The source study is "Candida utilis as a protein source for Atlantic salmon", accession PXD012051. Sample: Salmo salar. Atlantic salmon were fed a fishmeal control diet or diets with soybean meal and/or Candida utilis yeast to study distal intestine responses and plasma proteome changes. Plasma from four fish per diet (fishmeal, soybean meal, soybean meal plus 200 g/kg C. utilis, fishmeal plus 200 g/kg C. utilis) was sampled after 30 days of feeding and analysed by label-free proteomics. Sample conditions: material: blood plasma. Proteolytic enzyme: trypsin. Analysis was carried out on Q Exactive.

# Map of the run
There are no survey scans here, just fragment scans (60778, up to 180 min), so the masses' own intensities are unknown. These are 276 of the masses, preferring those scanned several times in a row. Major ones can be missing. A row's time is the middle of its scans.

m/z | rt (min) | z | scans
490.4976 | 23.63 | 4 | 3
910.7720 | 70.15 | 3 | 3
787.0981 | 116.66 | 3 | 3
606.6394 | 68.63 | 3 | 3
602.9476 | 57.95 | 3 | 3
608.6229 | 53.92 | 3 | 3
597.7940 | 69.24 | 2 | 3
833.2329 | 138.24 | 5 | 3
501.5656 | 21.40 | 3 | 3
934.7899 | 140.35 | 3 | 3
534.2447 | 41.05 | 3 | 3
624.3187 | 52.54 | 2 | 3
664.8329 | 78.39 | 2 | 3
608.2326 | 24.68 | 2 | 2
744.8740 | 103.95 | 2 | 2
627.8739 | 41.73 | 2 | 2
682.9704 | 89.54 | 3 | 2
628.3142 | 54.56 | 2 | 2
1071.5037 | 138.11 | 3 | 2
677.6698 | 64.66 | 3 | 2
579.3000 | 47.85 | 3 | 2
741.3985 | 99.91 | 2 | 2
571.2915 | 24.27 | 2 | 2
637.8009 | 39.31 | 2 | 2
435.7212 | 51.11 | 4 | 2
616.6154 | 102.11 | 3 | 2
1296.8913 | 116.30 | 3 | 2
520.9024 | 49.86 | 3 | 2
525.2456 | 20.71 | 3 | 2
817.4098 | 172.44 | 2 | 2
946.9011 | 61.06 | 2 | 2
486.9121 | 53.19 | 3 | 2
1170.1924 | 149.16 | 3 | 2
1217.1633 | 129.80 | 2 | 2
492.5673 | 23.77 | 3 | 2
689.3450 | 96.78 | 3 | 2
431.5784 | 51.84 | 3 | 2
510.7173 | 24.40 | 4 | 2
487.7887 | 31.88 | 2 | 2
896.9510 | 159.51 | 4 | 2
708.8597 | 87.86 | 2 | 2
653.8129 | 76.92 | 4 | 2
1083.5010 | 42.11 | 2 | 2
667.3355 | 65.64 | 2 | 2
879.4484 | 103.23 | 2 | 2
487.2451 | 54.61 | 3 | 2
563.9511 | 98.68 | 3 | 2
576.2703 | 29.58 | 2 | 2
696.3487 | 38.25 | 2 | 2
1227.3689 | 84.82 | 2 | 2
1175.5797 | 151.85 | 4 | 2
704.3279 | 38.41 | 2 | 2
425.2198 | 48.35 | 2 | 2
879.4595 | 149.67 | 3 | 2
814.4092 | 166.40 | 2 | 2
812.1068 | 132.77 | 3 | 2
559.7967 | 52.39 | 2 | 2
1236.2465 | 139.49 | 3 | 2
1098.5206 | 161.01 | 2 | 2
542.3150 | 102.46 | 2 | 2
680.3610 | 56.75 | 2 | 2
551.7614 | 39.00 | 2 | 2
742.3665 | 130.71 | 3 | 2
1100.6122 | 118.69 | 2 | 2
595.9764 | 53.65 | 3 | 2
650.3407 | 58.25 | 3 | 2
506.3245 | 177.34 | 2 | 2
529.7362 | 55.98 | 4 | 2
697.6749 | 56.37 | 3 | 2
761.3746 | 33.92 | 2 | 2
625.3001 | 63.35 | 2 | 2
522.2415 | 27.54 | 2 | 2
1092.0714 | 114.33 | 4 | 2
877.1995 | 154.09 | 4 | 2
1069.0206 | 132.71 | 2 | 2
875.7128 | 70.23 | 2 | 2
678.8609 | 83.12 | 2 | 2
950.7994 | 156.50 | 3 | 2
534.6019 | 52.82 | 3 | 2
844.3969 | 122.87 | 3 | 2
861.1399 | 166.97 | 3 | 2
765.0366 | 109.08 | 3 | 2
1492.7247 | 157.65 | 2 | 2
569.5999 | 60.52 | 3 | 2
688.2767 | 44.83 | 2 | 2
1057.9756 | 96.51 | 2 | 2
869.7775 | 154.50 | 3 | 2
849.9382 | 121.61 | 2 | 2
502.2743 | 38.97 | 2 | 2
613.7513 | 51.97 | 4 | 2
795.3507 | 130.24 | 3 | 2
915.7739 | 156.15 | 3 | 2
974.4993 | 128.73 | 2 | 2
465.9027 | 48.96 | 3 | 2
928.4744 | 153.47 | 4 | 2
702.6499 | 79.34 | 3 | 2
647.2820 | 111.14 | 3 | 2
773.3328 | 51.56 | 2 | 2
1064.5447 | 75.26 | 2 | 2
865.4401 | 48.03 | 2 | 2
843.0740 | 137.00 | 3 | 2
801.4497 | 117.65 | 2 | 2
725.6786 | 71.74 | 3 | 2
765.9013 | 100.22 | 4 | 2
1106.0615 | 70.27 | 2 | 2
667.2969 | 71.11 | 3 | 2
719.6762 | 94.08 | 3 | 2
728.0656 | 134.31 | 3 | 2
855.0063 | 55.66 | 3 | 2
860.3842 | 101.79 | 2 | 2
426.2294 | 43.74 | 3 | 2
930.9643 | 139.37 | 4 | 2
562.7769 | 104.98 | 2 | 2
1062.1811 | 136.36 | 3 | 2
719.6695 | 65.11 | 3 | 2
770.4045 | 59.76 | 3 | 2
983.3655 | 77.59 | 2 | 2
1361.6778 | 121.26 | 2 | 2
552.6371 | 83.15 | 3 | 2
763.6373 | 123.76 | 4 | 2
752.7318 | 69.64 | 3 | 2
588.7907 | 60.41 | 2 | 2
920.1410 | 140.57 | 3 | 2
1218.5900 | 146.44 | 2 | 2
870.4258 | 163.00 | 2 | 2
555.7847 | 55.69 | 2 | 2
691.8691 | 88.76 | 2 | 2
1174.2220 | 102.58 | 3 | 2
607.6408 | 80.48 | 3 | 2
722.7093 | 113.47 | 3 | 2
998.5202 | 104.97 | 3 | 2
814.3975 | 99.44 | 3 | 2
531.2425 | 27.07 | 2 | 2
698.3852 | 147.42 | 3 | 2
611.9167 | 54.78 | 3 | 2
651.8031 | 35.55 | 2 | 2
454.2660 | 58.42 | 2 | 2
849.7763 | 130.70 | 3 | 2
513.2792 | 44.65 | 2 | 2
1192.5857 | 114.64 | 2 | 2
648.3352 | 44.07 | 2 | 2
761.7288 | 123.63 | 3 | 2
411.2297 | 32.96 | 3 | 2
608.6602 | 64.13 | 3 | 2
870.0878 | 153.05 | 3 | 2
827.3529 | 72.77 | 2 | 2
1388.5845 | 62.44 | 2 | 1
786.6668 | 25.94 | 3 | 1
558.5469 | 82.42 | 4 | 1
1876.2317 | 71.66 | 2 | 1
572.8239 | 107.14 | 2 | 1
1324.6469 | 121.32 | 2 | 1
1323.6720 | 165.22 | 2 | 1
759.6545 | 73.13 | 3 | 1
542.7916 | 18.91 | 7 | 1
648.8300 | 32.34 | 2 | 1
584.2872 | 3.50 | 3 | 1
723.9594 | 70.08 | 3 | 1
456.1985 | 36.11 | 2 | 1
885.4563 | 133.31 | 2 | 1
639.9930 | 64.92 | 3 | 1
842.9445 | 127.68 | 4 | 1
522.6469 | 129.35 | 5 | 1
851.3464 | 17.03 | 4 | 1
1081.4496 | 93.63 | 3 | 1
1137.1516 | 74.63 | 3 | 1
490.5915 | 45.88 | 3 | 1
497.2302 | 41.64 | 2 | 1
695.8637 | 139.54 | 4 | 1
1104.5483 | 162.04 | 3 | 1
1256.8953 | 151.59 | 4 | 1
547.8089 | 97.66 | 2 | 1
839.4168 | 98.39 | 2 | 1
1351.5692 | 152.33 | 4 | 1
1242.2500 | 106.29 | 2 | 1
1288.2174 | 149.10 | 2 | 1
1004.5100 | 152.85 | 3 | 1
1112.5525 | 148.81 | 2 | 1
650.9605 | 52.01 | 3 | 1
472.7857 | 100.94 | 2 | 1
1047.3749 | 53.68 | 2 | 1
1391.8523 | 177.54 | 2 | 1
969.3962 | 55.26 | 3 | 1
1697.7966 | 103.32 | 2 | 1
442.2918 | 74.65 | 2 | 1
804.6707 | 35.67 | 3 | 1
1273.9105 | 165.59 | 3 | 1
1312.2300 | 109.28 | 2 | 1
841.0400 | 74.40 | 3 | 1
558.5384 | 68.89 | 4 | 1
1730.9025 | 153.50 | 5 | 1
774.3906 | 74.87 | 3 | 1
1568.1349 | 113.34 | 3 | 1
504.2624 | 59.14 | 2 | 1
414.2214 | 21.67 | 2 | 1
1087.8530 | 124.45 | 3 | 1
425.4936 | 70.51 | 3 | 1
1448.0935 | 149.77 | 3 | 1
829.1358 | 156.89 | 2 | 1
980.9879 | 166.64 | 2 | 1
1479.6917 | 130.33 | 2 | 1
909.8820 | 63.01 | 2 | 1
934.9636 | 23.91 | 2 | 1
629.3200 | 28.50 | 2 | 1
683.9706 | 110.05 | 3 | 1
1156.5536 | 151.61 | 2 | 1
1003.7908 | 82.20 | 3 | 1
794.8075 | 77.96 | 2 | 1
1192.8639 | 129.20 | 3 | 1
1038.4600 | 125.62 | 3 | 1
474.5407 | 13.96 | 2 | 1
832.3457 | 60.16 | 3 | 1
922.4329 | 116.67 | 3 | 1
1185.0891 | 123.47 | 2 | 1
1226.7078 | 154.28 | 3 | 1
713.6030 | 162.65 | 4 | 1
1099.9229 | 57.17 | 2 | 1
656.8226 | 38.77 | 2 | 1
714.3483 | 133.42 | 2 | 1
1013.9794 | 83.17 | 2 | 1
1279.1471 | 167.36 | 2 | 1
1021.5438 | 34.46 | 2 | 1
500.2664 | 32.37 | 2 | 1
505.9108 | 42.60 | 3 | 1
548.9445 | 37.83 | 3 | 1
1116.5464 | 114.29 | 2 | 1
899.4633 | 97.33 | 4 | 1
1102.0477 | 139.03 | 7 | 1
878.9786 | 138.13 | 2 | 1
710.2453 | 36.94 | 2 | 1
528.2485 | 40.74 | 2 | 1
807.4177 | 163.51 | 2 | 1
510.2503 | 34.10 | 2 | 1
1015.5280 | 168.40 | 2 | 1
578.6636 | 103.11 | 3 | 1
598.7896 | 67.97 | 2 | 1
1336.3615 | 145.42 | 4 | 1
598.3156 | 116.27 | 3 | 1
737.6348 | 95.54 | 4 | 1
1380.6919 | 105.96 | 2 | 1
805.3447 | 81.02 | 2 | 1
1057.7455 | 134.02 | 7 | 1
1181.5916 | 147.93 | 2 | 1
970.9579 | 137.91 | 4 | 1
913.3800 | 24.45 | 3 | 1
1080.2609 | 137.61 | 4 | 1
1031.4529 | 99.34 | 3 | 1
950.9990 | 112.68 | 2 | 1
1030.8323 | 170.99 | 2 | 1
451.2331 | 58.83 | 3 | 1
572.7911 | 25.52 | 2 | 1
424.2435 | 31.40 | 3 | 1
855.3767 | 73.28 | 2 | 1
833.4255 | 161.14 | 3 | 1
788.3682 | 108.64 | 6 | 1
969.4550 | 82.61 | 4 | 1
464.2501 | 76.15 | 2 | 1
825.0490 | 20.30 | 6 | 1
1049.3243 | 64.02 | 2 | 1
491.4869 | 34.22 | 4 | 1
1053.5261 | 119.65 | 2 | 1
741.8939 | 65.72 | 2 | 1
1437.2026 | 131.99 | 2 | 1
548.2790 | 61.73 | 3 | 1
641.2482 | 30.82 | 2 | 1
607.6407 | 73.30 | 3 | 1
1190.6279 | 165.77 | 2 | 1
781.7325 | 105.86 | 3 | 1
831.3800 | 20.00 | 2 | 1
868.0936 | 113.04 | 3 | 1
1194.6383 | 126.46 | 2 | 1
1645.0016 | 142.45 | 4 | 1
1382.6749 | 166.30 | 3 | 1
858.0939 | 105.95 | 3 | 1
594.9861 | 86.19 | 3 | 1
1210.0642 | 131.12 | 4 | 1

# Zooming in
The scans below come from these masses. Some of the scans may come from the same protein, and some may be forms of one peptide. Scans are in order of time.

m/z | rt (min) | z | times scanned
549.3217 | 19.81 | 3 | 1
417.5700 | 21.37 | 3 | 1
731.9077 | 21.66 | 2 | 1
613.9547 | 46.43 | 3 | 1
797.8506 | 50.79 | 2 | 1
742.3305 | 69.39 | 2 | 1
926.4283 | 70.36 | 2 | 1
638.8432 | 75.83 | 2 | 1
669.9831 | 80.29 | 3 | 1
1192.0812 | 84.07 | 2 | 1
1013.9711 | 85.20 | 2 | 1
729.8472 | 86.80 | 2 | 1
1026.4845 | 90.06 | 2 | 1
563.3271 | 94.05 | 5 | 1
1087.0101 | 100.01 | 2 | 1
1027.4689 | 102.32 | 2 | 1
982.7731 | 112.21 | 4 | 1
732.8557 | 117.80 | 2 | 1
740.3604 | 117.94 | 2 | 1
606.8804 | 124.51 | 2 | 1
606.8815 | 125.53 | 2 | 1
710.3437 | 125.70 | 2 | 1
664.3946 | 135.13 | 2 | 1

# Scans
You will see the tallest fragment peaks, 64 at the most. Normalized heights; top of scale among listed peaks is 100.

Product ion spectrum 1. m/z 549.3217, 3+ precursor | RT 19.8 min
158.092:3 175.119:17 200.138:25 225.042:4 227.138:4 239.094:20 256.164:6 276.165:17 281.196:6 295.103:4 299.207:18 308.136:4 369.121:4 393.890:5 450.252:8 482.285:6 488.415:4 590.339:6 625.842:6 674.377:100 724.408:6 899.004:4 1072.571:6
Putative peptide: AKVPAHAVITRPETR
Probability correct: 90%
Protein: Serotransferrin-1 (tf1, P80426) (or a close relative)
Peaks accounted for:
158.09  y1-NH3
175.12  y1
200.14  b2
276.17  y2
281.20  b3-H2O
299.21  b3
625.84  y11++
674.38  y12++

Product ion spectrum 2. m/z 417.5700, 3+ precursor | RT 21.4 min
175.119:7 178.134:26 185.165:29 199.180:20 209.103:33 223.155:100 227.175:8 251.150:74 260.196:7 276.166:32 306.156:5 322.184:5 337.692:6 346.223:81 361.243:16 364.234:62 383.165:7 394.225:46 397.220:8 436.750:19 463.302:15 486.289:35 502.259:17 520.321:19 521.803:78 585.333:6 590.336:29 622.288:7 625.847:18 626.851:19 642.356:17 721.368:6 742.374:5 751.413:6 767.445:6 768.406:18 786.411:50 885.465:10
Putative peptide: AHAVITRPETR
Probability correct: 99%
Protein: Serotransferrin-1 (tf1, P80426) (or a close relative)
Peaks accounted for:
175.12  y1
209.10  b2
276.17  y2
436.75  y7++
486.29  y8++
502.26  y4
521.80  y9++
590.34  y10++
625.85  prec++
742.37  y6-NH3

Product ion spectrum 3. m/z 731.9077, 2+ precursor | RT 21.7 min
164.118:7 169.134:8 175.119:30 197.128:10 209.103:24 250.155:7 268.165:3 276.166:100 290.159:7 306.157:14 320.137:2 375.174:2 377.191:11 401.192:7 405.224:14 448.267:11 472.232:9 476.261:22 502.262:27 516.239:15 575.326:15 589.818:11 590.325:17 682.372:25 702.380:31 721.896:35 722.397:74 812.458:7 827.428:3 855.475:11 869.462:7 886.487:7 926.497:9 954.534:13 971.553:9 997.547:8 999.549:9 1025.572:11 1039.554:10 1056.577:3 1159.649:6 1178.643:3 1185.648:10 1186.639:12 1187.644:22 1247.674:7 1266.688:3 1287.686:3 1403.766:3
Compared with scan 2, this peptide measures about 212.11 Da heavier. Shared peaks include that scan's y1, y2 and y4.
Putative peptide: VPAH[+15.9949]AVITRPETR
Probability correct: 70%
Next best: none of these 30%
Protein: Serotransferrin-1 (tf1, P80426) (or a close relative), if the peptide is right
Peaks accounted for:
169.13  a2
175.12  y1
197.13  b2
250.16  b3-H2O
268.17  b3
276.17  y2
502.26  y4
589.82  y10-NH3++
682.37  y12++
954.53  y8-NH3
971.55  y8
1025.57  y9-NH3
1159.65  a11
1187.64  b11
1266.69  y11

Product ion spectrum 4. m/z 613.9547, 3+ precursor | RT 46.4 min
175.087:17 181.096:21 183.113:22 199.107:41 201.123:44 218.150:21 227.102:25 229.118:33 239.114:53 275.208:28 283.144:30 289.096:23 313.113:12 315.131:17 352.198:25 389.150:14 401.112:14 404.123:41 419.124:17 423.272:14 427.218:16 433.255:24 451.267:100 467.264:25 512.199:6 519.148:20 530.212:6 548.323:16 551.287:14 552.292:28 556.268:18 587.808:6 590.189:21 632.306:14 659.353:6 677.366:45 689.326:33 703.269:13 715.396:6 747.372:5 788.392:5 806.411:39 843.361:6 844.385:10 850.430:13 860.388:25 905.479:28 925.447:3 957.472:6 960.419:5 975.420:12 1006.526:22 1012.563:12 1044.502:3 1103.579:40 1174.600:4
Putative peptide: HTIVPESTDGNGPDW[+15.9949]AK
Probability correct: 55%
Next best: HTIVPESTDGNGP[+15.9949]DWAK 15%; none of these 30%
The site of the modification is ambiguous.
Protein: Serotransferrin-1 (tf1, P80426) (or a close relative), if the peptide is right
Peaks accounted for (top candidate):
201.12  y2-NH3
218.15  y2
239.11  b2
352.20  b3
423.27  a4
433.26  b4-H2O
451.27  b4
530.21  PESTD internal
548.32  b5
632.31  y5
659.35  b6-H2O
677.37  b6
689.33  y6
843.36  y8-NH3
860.39  y8
975.42  y9

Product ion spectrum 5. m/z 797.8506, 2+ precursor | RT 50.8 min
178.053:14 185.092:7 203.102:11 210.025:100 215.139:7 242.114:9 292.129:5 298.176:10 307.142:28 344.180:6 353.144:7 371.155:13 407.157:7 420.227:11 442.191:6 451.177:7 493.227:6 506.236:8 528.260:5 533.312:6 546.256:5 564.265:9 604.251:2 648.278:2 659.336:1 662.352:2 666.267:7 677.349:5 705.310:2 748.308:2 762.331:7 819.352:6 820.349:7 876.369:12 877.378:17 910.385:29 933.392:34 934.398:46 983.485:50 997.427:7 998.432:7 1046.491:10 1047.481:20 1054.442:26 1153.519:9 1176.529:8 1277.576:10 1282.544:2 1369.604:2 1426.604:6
Putative peptide: APGSEVGSPFC[+57.0215]AQC[+57.0215]K
Probability correct: 99%
Protein: Serotransferrin-1 (tf1, P80426) (or a close relative)
Peaks accounted for:
242.11  PGS internal
307.14  y2
371.16  PGSE internal
442.19  b5
506.24  y4
604.25  PFC[+57.0215]AQ internal
666.27  y5
762.33  y14++
910.39  y7
997.43  y8
998.43  y8 isotope
1054.44  y9
1153.52  y10
1282.54  y11
1426.60  y13

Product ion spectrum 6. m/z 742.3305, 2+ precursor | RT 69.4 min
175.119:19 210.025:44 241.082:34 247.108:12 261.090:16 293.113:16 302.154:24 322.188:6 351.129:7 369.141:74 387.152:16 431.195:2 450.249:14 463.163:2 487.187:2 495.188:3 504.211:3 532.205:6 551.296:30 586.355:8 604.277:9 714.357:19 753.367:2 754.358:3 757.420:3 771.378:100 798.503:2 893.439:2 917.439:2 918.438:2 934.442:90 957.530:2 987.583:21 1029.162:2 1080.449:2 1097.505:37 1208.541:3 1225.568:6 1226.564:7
Putative peptide: EEQYYGYTGAFR
Probability correct: 99%
Protein: Serotransferrin-1 (tf1, P80426) (or a close relative)
Peaks accounted for:
175.12  y1
241.08  b2-H2O
322.19  y2
369.14  b3-H2O
387.15  b3
450.25  y4
532.21  b4-H2O
551.30  y5
604.28  y10-H2O++
714.36  y6
753.37  y7-H2O
754.36  y7-NH3
771.38  y7
934.44  y8
1097.51  y9
1208.54  y10-NH3
1225.57  y10
1226.56  y10 isotope

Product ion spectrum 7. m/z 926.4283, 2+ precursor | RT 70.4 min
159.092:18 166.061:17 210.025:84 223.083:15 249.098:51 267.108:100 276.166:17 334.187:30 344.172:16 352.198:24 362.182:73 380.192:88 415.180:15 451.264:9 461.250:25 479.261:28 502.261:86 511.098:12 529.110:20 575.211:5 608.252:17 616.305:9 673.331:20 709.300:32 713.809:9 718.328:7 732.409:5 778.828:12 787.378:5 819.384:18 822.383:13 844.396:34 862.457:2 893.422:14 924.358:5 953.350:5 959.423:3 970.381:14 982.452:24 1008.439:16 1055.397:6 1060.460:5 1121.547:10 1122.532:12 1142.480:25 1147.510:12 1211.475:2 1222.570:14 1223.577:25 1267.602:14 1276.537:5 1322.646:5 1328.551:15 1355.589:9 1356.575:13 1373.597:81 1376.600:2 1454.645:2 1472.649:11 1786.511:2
Putative peptide: [+27.9949]-HTIVPESTDGNGPDWAK
Probability correct: 90%
Protein: Serotransferrin-1 (tf1, P80426) (or a close relative)
Peaks accounted for:
159.09  W immonium
166.06  b1
249.10  b2-H2O
267.11  b2
352.20  a3
362.18  b3-H2O
380.19  b3
415.18  PEST internal
451.26  a4
461.25  b4-H2O
479.26  b4
616.31  y5
673.33  y6
787.38  y7
844.40  y8
893.42  b8
959.42  y9
1060.46  y10
1147.51  y11
1276.54  y12
1355.59  y13-H2O
1356.58  y13-NH3
1373.60  y13
1454.65  y14-H2O
1472.65  y14

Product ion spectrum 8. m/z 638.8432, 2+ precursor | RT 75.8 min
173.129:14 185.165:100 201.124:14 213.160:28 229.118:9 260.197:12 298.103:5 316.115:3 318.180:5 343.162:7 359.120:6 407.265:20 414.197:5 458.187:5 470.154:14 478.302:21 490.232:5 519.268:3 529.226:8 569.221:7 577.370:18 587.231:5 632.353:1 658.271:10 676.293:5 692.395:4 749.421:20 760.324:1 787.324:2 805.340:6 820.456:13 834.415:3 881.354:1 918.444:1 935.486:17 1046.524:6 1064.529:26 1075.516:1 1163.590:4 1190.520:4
Putative peptide: LVEDAGDVAFIK
Probability correct: 99%
Protein: Serotransferrin-1 (tf1, P80426) (or a close relative)
Peaks accounted for:
185.17  a2
201.12  VE-CO internal
213.16  b2
229.12  VE internal
260.20  y2
298.10  EDA-H2O internal
316.12  EDA internal
318.18  VAF internal
343.16  AGDV internal
359.12  DAGD internal
407.27  y3
478.30  y4
577.37  y5
692.40  y6
749.42  y7
820.46  y8
935.49  y9
1046.52  y10-H2O
1064.53  y10
1163.59  y11

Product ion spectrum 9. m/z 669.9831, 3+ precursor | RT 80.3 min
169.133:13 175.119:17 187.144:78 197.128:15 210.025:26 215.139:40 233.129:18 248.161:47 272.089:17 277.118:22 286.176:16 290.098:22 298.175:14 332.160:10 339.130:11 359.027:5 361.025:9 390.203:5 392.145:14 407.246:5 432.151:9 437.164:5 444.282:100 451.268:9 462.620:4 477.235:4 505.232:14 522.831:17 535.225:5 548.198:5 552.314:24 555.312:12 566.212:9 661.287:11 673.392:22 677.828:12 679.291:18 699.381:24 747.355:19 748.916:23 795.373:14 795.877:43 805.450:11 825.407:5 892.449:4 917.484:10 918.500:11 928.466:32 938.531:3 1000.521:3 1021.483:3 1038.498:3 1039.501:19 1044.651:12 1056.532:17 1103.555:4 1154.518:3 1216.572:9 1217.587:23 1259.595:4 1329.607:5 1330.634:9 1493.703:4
Putative peptide: SSDFELLC[+57.0215]QD[-18.0106]GTTQPVTK
Probability correct: 70%
Next best: SSDFELLC[+57.0215]QDGT[-18.0106]TQPVTK 15%
The site of the modification is ambiguous.
Protein: Serotransferrin-1 (tf1, P80426) (or a close relative)
Peaks accounted for (top candidate):
248.16  y2
272.09  b3-H2O
290.10  b3
298.18  PVT internal
390.20  FEL internal
392.15  DFE internal
437.16  b4
444.28  y4
505.23  DFEL internal
548.20  b5-H2O
555.31  y5-NH3
566.21  b5
661.29  b6-H2O
673.39  y6
679.29  b6
928.47  y9
1039.50  y10-NH3
1056.53  y10
1216.57  y11

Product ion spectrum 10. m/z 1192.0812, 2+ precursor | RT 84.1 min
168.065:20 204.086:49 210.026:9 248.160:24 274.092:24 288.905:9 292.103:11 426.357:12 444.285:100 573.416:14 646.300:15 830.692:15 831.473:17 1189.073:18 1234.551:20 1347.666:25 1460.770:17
Putative peptide: DLKSSDFELLC[+57.0215]QDGTTQPVTK picked at isotope +1
Probability correct: 90%
Protein: Serotransferrin-1 (tf1, P80426) (or a close relative)
Peaks accounted for:
248.16  y2
444.29  y4
646.30  b6
831.47  y8
1234.55  y11
1347.67  y12
1460.77  y13

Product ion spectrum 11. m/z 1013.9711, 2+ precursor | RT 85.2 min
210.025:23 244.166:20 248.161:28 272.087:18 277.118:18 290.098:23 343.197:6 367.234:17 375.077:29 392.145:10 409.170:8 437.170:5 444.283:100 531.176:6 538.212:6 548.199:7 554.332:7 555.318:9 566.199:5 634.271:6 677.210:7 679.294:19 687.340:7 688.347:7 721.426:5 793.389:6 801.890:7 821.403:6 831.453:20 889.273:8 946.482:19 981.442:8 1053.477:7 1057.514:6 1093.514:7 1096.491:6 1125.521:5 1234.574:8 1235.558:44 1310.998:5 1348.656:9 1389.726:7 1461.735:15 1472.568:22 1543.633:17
Putative peptide: SSDFELLC[+57.0215]Q[+0.9840]DGTTQPVTK
Probability correct: 98%
Protein: Serotransferrin-1 (tf1, P80426) (or a close relative)
Peaks accounted for:
248.16  y2
272.09  b3-H2O
277.12  FE internal
290.10  b3
392.15  DFE internal
409.17  a4
437.17  b4
444.28  y4
548.20  b5-H2O
554.33  y5-H2O
555.32  y5-NH3
679.29  b6
831.45  y8
946.48  y9
1057.51  y10-H2O
1235.56  y11
1348.66  y12
1461.74  y13

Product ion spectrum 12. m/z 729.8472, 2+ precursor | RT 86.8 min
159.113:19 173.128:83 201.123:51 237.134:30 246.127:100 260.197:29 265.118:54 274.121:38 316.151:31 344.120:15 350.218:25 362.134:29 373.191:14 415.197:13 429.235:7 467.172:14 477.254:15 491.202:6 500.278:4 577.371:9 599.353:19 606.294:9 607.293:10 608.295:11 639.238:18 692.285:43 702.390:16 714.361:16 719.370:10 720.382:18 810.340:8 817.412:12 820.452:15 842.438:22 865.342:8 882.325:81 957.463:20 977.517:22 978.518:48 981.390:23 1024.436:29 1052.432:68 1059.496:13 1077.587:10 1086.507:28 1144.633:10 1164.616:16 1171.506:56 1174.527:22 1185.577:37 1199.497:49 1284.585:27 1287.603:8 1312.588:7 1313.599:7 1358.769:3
Compared with scan 8, this peptide measures about 182.01 Da heavier. The peaks in common include that scan's y2, y5 and y8.
Putative peptide: C[+57.0215]LVEDAGDVAFIK and a sodium ion in place of a proton (+21.982 Da), position not fixed by the fragments
Probability correct: 90%
Protein: Serotransferrin-1 (tf1, P80426) (or a close relative)
Peaks accounted for:
246.13  a2
260.20  y2
274.12  b2
373.19  b3
577.37  y5
639.24  b5
820.45  y8
882.33  b8
957.46  y9
981.39  b9
1024.44  a10
1052.43  b10
1086.51  y10
1171.51  a11
1185.58  y11
1199.50  b11
1284.59  a12
1312.59  b12
1313.60  b12 isotope

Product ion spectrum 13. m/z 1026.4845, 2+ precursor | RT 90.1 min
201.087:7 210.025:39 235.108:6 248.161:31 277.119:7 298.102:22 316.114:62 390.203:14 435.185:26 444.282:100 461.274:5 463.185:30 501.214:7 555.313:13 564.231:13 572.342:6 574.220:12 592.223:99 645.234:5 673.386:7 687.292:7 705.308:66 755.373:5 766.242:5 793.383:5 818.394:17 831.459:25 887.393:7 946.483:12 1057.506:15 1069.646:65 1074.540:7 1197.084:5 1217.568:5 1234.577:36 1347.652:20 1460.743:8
Against scan 11, this peptide measures about 25.03 Da heavier. The peaks in common include that scan's y2, y4, y8 and y9.
Putative peptide: [+26.0157]-SSDFELLC[+57.0215]QDGTTQPVTK
Probability correct: 85%
Next best: none of these 15%
Protein: Serotransferrin-1 (tf1, P80426) (or a close relative)
Peaks accounted for:
201.09  b2
248.16  y2
277.12  FE internal
298.10  b3-H2O
316.11  b3
390.20  FEL internal
435.19  a4
444.28  y4
463.19  b4
555.31  y5-NH3
564.23  a5
572.34  y5
574.22  b5-H2O
592.22  b5
673.39  y6
687.29  b6-H2O
705.31  b6
818.39  b7
831.46  y8
946.48  y9
1057.51  y10-NH3
1074.54  y10
1234.58  y11
1347.65  y12
1460.74  y13

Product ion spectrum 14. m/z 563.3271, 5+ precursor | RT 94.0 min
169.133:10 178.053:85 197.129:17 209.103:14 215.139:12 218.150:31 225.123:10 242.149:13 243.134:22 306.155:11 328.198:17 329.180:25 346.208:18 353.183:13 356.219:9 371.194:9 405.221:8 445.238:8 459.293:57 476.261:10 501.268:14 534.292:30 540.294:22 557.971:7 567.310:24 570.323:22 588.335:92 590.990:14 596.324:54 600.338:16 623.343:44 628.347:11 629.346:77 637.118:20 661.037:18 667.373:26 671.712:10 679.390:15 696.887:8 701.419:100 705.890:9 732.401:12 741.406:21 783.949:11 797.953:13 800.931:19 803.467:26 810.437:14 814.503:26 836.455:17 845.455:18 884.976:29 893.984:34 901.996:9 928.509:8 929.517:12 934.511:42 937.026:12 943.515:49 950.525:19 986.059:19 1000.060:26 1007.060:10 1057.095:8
Putative peptide: VPAHAVITRPETRGDVVSILLELQAK
Probability correct: 99%
Protein: Serotransferrin-1 (tf1, P80426) (or a close relative)
Peaks accounted for:
169.13  a2
197.13  b2
209.10  AH internal
215.14  IT internal
218.15  y2
225.12  LE-H2O internal
242.15  LQ internal
243.13  LE internal
306.16  PAH internal
328.20  y3-H2O
329.18  y3-NH3
346.21  y3
353.18  ELQ-H2O internal
356.22  LLE internal
371.19  ELQ internal
405.22  b4
459.29  y4
476.26  b5
534.29  b15+++
567.31  b16+++
570.32  y5-H2O
588.34  y5
600.34  b17+++
628.35  b12-NH3++
629.35  b18+++
701.42  y6
800.93  b15++
803.47  y22+++
814.50  y7
943.52  b18++
1000.06  b19++

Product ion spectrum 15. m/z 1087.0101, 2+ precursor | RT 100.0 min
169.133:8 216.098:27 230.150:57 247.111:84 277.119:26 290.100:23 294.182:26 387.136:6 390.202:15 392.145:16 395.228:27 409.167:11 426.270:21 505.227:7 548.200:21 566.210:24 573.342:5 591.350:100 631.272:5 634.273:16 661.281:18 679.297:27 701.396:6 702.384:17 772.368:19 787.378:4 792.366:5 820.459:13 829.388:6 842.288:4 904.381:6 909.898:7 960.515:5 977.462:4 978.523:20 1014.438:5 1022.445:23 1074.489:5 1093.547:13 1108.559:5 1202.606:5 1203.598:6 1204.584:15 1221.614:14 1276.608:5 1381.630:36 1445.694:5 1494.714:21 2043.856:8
Relative to scan 11, this peptide measures about 146.08 Da heavier. The peaks in common include that scan's b3 and b6. Moved by the same mass: that scan's y11 to 1381.63 (y12 here), y12 to 1494.71 (y13 here).
Putative peptide: SSDFELLC[+57.0215]QDGTTQPVTKF
Probability correct: 99%
Protein: Serotransferrin-1 (tf1, P80426) (or a close relative)
Peaks accounted for:
230.15  TK internal
277.12  FE internal
290.10  b3
294.18  y2
390.20  FEL internal
392.15  DFE internal
395.23  y3
426.27  PVTK internal
505.23  DFEL internal
548.20  b5-H2O
566.21  b5
573.34  y5-H2O
591.35  y5
661.28  b6-H2O
679.30  b6
701.40  y6-H2O
702.38  y6-NH3
792.37  b7
820.46  y7
960.52  y9-H2O
978.52  y9
1093.55  y10
1203.60  y11-H2O
1204.58  y11-NH3
1221.61  y11
1381.63  y12
1494.71  y13

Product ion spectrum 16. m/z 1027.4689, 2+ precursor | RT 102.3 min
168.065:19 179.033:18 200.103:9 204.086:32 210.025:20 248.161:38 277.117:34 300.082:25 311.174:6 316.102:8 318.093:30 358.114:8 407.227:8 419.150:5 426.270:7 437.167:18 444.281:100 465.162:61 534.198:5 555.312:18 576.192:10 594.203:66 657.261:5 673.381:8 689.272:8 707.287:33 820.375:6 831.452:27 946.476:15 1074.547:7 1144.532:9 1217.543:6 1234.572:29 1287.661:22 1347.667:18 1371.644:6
Against scan 13, the neutral mass is about 1.97 Da heavier. Shared peaks include scan 13's y2, y4, y6, y8, y9, y10, y11 and y12. Shifted by that mass: scan 13's b4 to 465.16, b5 to 594.20, b6 to 707.29, b7 to 820.38.
Putative peptide: [+27.9949]-SSDFELLC[+57.0215]QDGTTQPVTK
Probability correct: 85%
Next best: none of these 15%
Protein: Serotransferrin-1 (tf1, P80426) (or a close relative)
Peaks accounted for:
248.16  y2
277.12  FE internal
300.08  b3-H2O
318.09  b3
426.27  y4-H2O
437.17  a4
444.28  y4
465.16  b4
555.31  y5-NH3
576.19  b5-H2O
594.20  b5
673.38  y6
689.27  b6-H2O
707.29  b6
820.38  b7
831.45  y8
946.48  y9
1074.55  y10
1217.54  y11-NH3
1234.57  y11
1347.67  y12

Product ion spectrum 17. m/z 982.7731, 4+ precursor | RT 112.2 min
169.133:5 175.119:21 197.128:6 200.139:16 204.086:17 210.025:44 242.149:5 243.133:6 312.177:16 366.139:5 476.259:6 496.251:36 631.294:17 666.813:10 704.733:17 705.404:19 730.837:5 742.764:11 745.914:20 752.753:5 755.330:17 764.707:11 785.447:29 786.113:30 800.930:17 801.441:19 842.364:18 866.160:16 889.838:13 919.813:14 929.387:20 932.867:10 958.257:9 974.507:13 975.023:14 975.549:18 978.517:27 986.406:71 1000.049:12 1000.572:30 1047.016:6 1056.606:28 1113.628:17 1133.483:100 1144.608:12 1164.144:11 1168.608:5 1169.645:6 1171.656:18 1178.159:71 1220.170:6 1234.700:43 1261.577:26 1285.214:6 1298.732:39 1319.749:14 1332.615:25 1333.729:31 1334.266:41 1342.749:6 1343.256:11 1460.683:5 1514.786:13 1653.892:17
Putative peptide: VPAHAVITRPETRGDVVSILLELQAKFGSSGSDSSFR picked at isotope +1
Probability correct: 90%
Protein: Serotransferrin-1 (tf1, P80426) (or a close relative)
Peaks accounted for:
169.13  a2
175.12  y1
197.13  b2
200.14  AK internal
242.15  LQ internal
243.13  LE internal
476.26  b5
496.25  y4
631.29  y12++
666.81  y13++
704.73  b20+++
730.84  y14++
755.33  y7
785.45  b22+++
800.93  b15++
842.36  y8
929.39  y9
986.41  y10
1000.05  b19++
1056.61  b20++
1133.48  y11
1144.61  b33+++
1171.66  b11
1261.58  y12
1332.62  y13
1460.68  y14

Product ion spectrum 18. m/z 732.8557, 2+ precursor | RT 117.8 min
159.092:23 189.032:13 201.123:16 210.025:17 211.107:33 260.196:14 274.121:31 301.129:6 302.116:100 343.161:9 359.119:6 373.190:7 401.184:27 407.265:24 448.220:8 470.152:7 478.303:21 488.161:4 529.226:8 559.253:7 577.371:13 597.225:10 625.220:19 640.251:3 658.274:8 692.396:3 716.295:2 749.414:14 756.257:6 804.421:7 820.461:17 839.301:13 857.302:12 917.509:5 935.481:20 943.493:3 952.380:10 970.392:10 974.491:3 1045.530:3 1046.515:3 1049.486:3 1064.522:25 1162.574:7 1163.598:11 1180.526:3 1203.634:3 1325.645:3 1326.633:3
Compared with scan 12, the neutral mass is about 6.02 Da heavier. Recurring here: scan 12's y2, y5 and y8.
Putative peptide: [+27.9949]-C[+57.0215]LVEDAGDVAFIK
Probability correct: 90%
Protein: Serotransferrin-1 (tf1, P80426) (or a close relative)
Peaks accounted for:
189.03  b1
260.20  y2
274.12  a2
302.12  b2
343.16  AGDV internal
359.12  DAGD internal
373.19  a3
401.18  b3
407.27  y3
478.30  y4
577.37  y5
692.40  y6
716.30  b6
749.41  y7
820.46  y8
935.48  y9
1046.52  y10-H2O
1064.52  y10
1163.60  y11

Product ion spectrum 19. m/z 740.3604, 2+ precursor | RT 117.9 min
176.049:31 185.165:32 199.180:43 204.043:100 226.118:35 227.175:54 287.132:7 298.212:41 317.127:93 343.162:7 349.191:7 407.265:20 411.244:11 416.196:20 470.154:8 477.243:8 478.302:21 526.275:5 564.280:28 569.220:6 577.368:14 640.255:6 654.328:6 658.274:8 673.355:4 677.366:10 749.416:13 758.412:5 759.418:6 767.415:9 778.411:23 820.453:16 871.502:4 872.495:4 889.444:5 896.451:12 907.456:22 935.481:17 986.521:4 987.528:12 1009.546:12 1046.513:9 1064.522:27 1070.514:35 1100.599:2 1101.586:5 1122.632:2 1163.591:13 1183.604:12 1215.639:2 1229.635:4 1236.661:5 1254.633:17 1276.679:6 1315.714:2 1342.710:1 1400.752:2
Relative to scan 18, the neutral mass is about 15.01 Da heavier. Recurring here: that scan's y3, y4, y5, y7, y8, y9, y10 and y11. Shifted by that mass: that scan's b1 to 204.04, b2 to 317.13, b3 to 416.20.
Putative peptide: [+43.0058]-C[+57.0215]LVEDAGDVAFIK
Probability correct: 90%
Protein: Serotransferrin-1 (tf1, P80426) (or a close relative)
Peaks accounted for:
176.05  a1
204.04  b1
317.13  b2
343.16  AGDV internal
407.27  y3
416.20  b3
478.30  y4
577.37  y5
749.42  y7
820.45  y8
935.48  y9
1046.51  y10-H2O
1064.52  y10
1163.59  y11
1276.68  y12

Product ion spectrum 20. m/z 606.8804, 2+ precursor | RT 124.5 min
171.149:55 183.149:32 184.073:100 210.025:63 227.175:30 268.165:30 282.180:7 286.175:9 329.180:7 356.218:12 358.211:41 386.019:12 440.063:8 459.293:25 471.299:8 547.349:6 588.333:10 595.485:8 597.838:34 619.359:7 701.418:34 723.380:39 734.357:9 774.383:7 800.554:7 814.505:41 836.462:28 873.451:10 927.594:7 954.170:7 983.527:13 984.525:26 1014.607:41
Against scan 14, the neutral mass is about 1599.85 Da lighter. The peaks in common include that scan's y4, y5, y6 and y7.
Putative peptide: VVSILLELQAK
Probability correct: 99%
Protein: Serotransferrin-1 (tf1, P80426) (or a close relative)
Peaks accounted for:
171.15  a2
268.17  b3-H2O
286.18  b3
329.18  y3-NH3
356.22  LLE internal
459.29  y4
588.33  y5
701.42  y6
814.51  y7
927.59  y8
1014.61  y9

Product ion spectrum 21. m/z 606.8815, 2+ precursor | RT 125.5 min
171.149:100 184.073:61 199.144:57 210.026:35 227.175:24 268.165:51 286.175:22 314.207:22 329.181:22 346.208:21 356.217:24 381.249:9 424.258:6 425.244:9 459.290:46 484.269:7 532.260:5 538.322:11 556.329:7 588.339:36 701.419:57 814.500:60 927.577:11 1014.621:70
Same precursor as scan 20. Shared peaks include scan 20's b3, y4, y5, y6, y7, y8 and y9.
Putative peptide: VVSILLELQAK
Probability correct: 99%
Protein: Serotransferrin-1 (tf1, P80426) (or a close relative)
Peaks accounted for:
171.15  a2
199.14  b2
227.18  IL internal
268.17  b3-H2O
286.18  b3
314.21  SIL internal
329.18  y3-NH3
346.21  y3
356.22  LLE internal
381.25  b4-H2O
459.29  y4
588.34  y5
701.42  y6
814.50  y7
927.58  y8
1014.62  y9

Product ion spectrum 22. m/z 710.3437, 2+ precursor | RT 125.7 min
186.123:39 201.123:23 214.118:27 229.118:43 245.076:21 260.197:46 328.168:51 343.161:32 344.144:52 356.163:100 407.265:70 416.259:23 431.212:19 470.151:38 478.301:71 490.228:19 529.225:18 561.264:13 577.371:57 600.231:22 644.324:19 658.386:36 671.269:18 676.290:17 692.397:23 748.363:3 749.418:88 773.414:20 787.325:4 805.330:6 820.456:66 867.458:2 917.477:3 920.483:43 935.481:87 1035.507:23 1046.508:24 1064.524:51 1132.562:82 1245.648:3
Relative to scan 12, this peptide measures about 39.01 Da lighter. Recurring here: scan 12's y2, y5 and y8. Shifted by that mass: that scan's b5 to 600.23.
Putative peptide: C[+39.9949]LVEDAGDVAFIK
Probability correct: 70%
Next best: none of these 30%
Protein: Serotransferrin-1 (tf1, P80426) (or a close relative), if the peptide is right
Peaks accounted for:
201.12  VE-CO internal
229.12  VE internal
245.08  ED internal
260.20  y2
328.17  a3
343.16  AGDV internal
344.14  VED internal
356.16  b3
407.27  y3
478.30  y4
577.37  y5
600.23  b5
671.27  b6
692.40  y6
749.42  y7
820.46  y8
917.48  y9-H2O
935.48  y9
1046.51  y10-H2O
1064.52  y10

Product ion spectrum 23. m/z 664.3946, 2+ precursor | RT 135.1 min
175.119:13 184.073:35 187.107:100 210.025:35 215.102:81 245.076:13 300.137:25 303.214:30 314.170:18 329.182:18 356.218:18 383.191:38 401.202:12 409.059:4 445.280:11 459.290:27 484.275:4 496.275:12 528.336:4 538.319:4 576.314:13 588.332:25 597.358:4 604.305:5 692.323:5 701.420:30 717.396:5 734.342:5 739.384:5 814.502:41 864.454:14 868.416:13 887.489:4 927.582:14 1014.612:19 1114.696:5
Compared with scan 21, the neutral mass is about 115.03 Da heavier. Recurring here: that scan's y4, y5, y6, y7, y8 and y9. Shifted by that mass: scan 21's b2 to 314.17 (b3 here), b3 to 401.20 (b4 here).
Putative peptide: DVVSILLELQAK
Probability correct: 99%
Protein: Serotransferrin-1 (tf1, P80426) (or a close relative)
Peaks accounted for:
187.11  a2
215.10  b2
314.17  b3
329.18  y3-NH3
356.22  LLE internal
383.19  b4-H2O
401.20  b4
459.29  y4
484.28  LELQ internal
496.28  b5-H2O
588.33  y5
701.42  y6
814.50  y7
927.58  y8
1014.61  y9

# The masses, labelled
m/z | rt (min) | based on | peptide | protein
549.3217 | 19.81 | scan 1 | AKVPAHAVITRPETR | tf1 (or a close relative)
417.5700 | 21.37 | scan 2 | AHAVITRPETR | tf1 (or a close relative)
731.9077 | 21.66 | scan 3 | VPAH[+15.9949]AVITRPETR (uncertain) | tf1 (or a close relative), if the peptide is right
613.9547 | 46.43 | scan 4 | HTIVPESTDGNGPDW[+15.9949]AK (uncertain) | tf1 (or a close relative), if the peptide is right
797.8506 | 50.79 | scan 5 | APGSEVGSPFC[+57.0215]AQC[+57.0215]K | tf1 (or a close relative)
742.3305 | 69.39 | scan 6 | EEQYYGYTGAFR | tf1 (or a close relative)
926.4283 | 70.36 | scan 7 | [+27.9949]-HTIVPESTDGNGPDWAK | tf1 (or a close relative)
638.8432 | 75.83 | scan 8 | LVEDAGDVAFIK | tf1 (or a close relative)
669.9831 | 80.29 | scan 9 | SSDFELLC[+57.0215]QD[-18.0106]GTTQPVTK (site uncertain) | tf1 (or a close relative)
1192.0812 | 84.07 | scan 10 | DLKSSDFELLC[+57.0215]QDGTTQPVTK picked at isotope +1 | tf1 (or a close relative)
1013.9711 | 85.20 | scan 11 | SSDFELLC[+57.0215]Q[+0.9840]DGTTQPVTK | tf1 (or a close relative)
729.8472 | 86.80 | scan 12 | C[+57.0215]LVEDAGDVAFIK and a sodium ion in place of a proton (+21.982 Da), position not fixed by the fragments | tf1 (or a close relative)
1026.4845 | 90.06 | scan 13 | [+26.0157]-SSDFELLC[+57.0215]QDGTTQPVTK | tf1 (or a close relative)
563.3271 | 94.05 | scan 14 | VPAHAVITRPETRGDVVSILLELQAK | tf1 (or a close relative)
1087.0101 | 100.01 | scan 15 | SSDFELLC[+57.0215]QDGTTQPVTKF | tf1 (or a close relative)
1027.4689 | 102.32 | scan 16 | [+27.9949]-SSDFELLC[+57.0215]QDGTTQPVTK | tf1 (or a close relative)
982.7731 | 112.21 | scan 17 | VPAHAVITRPETRGDVVSILLELQAKFGSSGSDSSFR picked at isotope +1 | tf1 (or a close relative)
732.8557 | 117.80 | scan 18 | [+27.9949]-C[+57.0215]LVEDAGDVAFIK | tf1 (or a close relative)
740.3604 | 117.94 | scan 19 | [+43.0058]-C[+57.0215]LVEDAGDVAFIK | tf1 (or a close relative)
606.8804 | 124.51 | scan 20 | VVSILLELQAK | tf1 (or a close relative)
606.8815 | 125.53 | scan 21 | VVSILLELQAK | tf1 (or a close relative)
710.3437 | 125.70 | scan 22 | C[+39.9949]LVEDAGDVAFIK (uncertain) | tf1 (or a close relative), if the peptide is right
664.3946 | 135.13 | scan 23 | DVVSILLELQAK | tf1 (or a close relative)

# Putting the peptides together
- Scans 1, 2, 5, 6, 7, 8, 9, 10, 11, 12, 13, 14, 15, 16, 17, 18, 19, 20, 21 and 23: 14 peptides of Serotransferrin-1 (tf1, P80426). These scans cover residues 486-500, 517-580 and 586-624 of its 690 residues. Each could also come from a close relative. Scans 3, 4 and 22 may belong here too.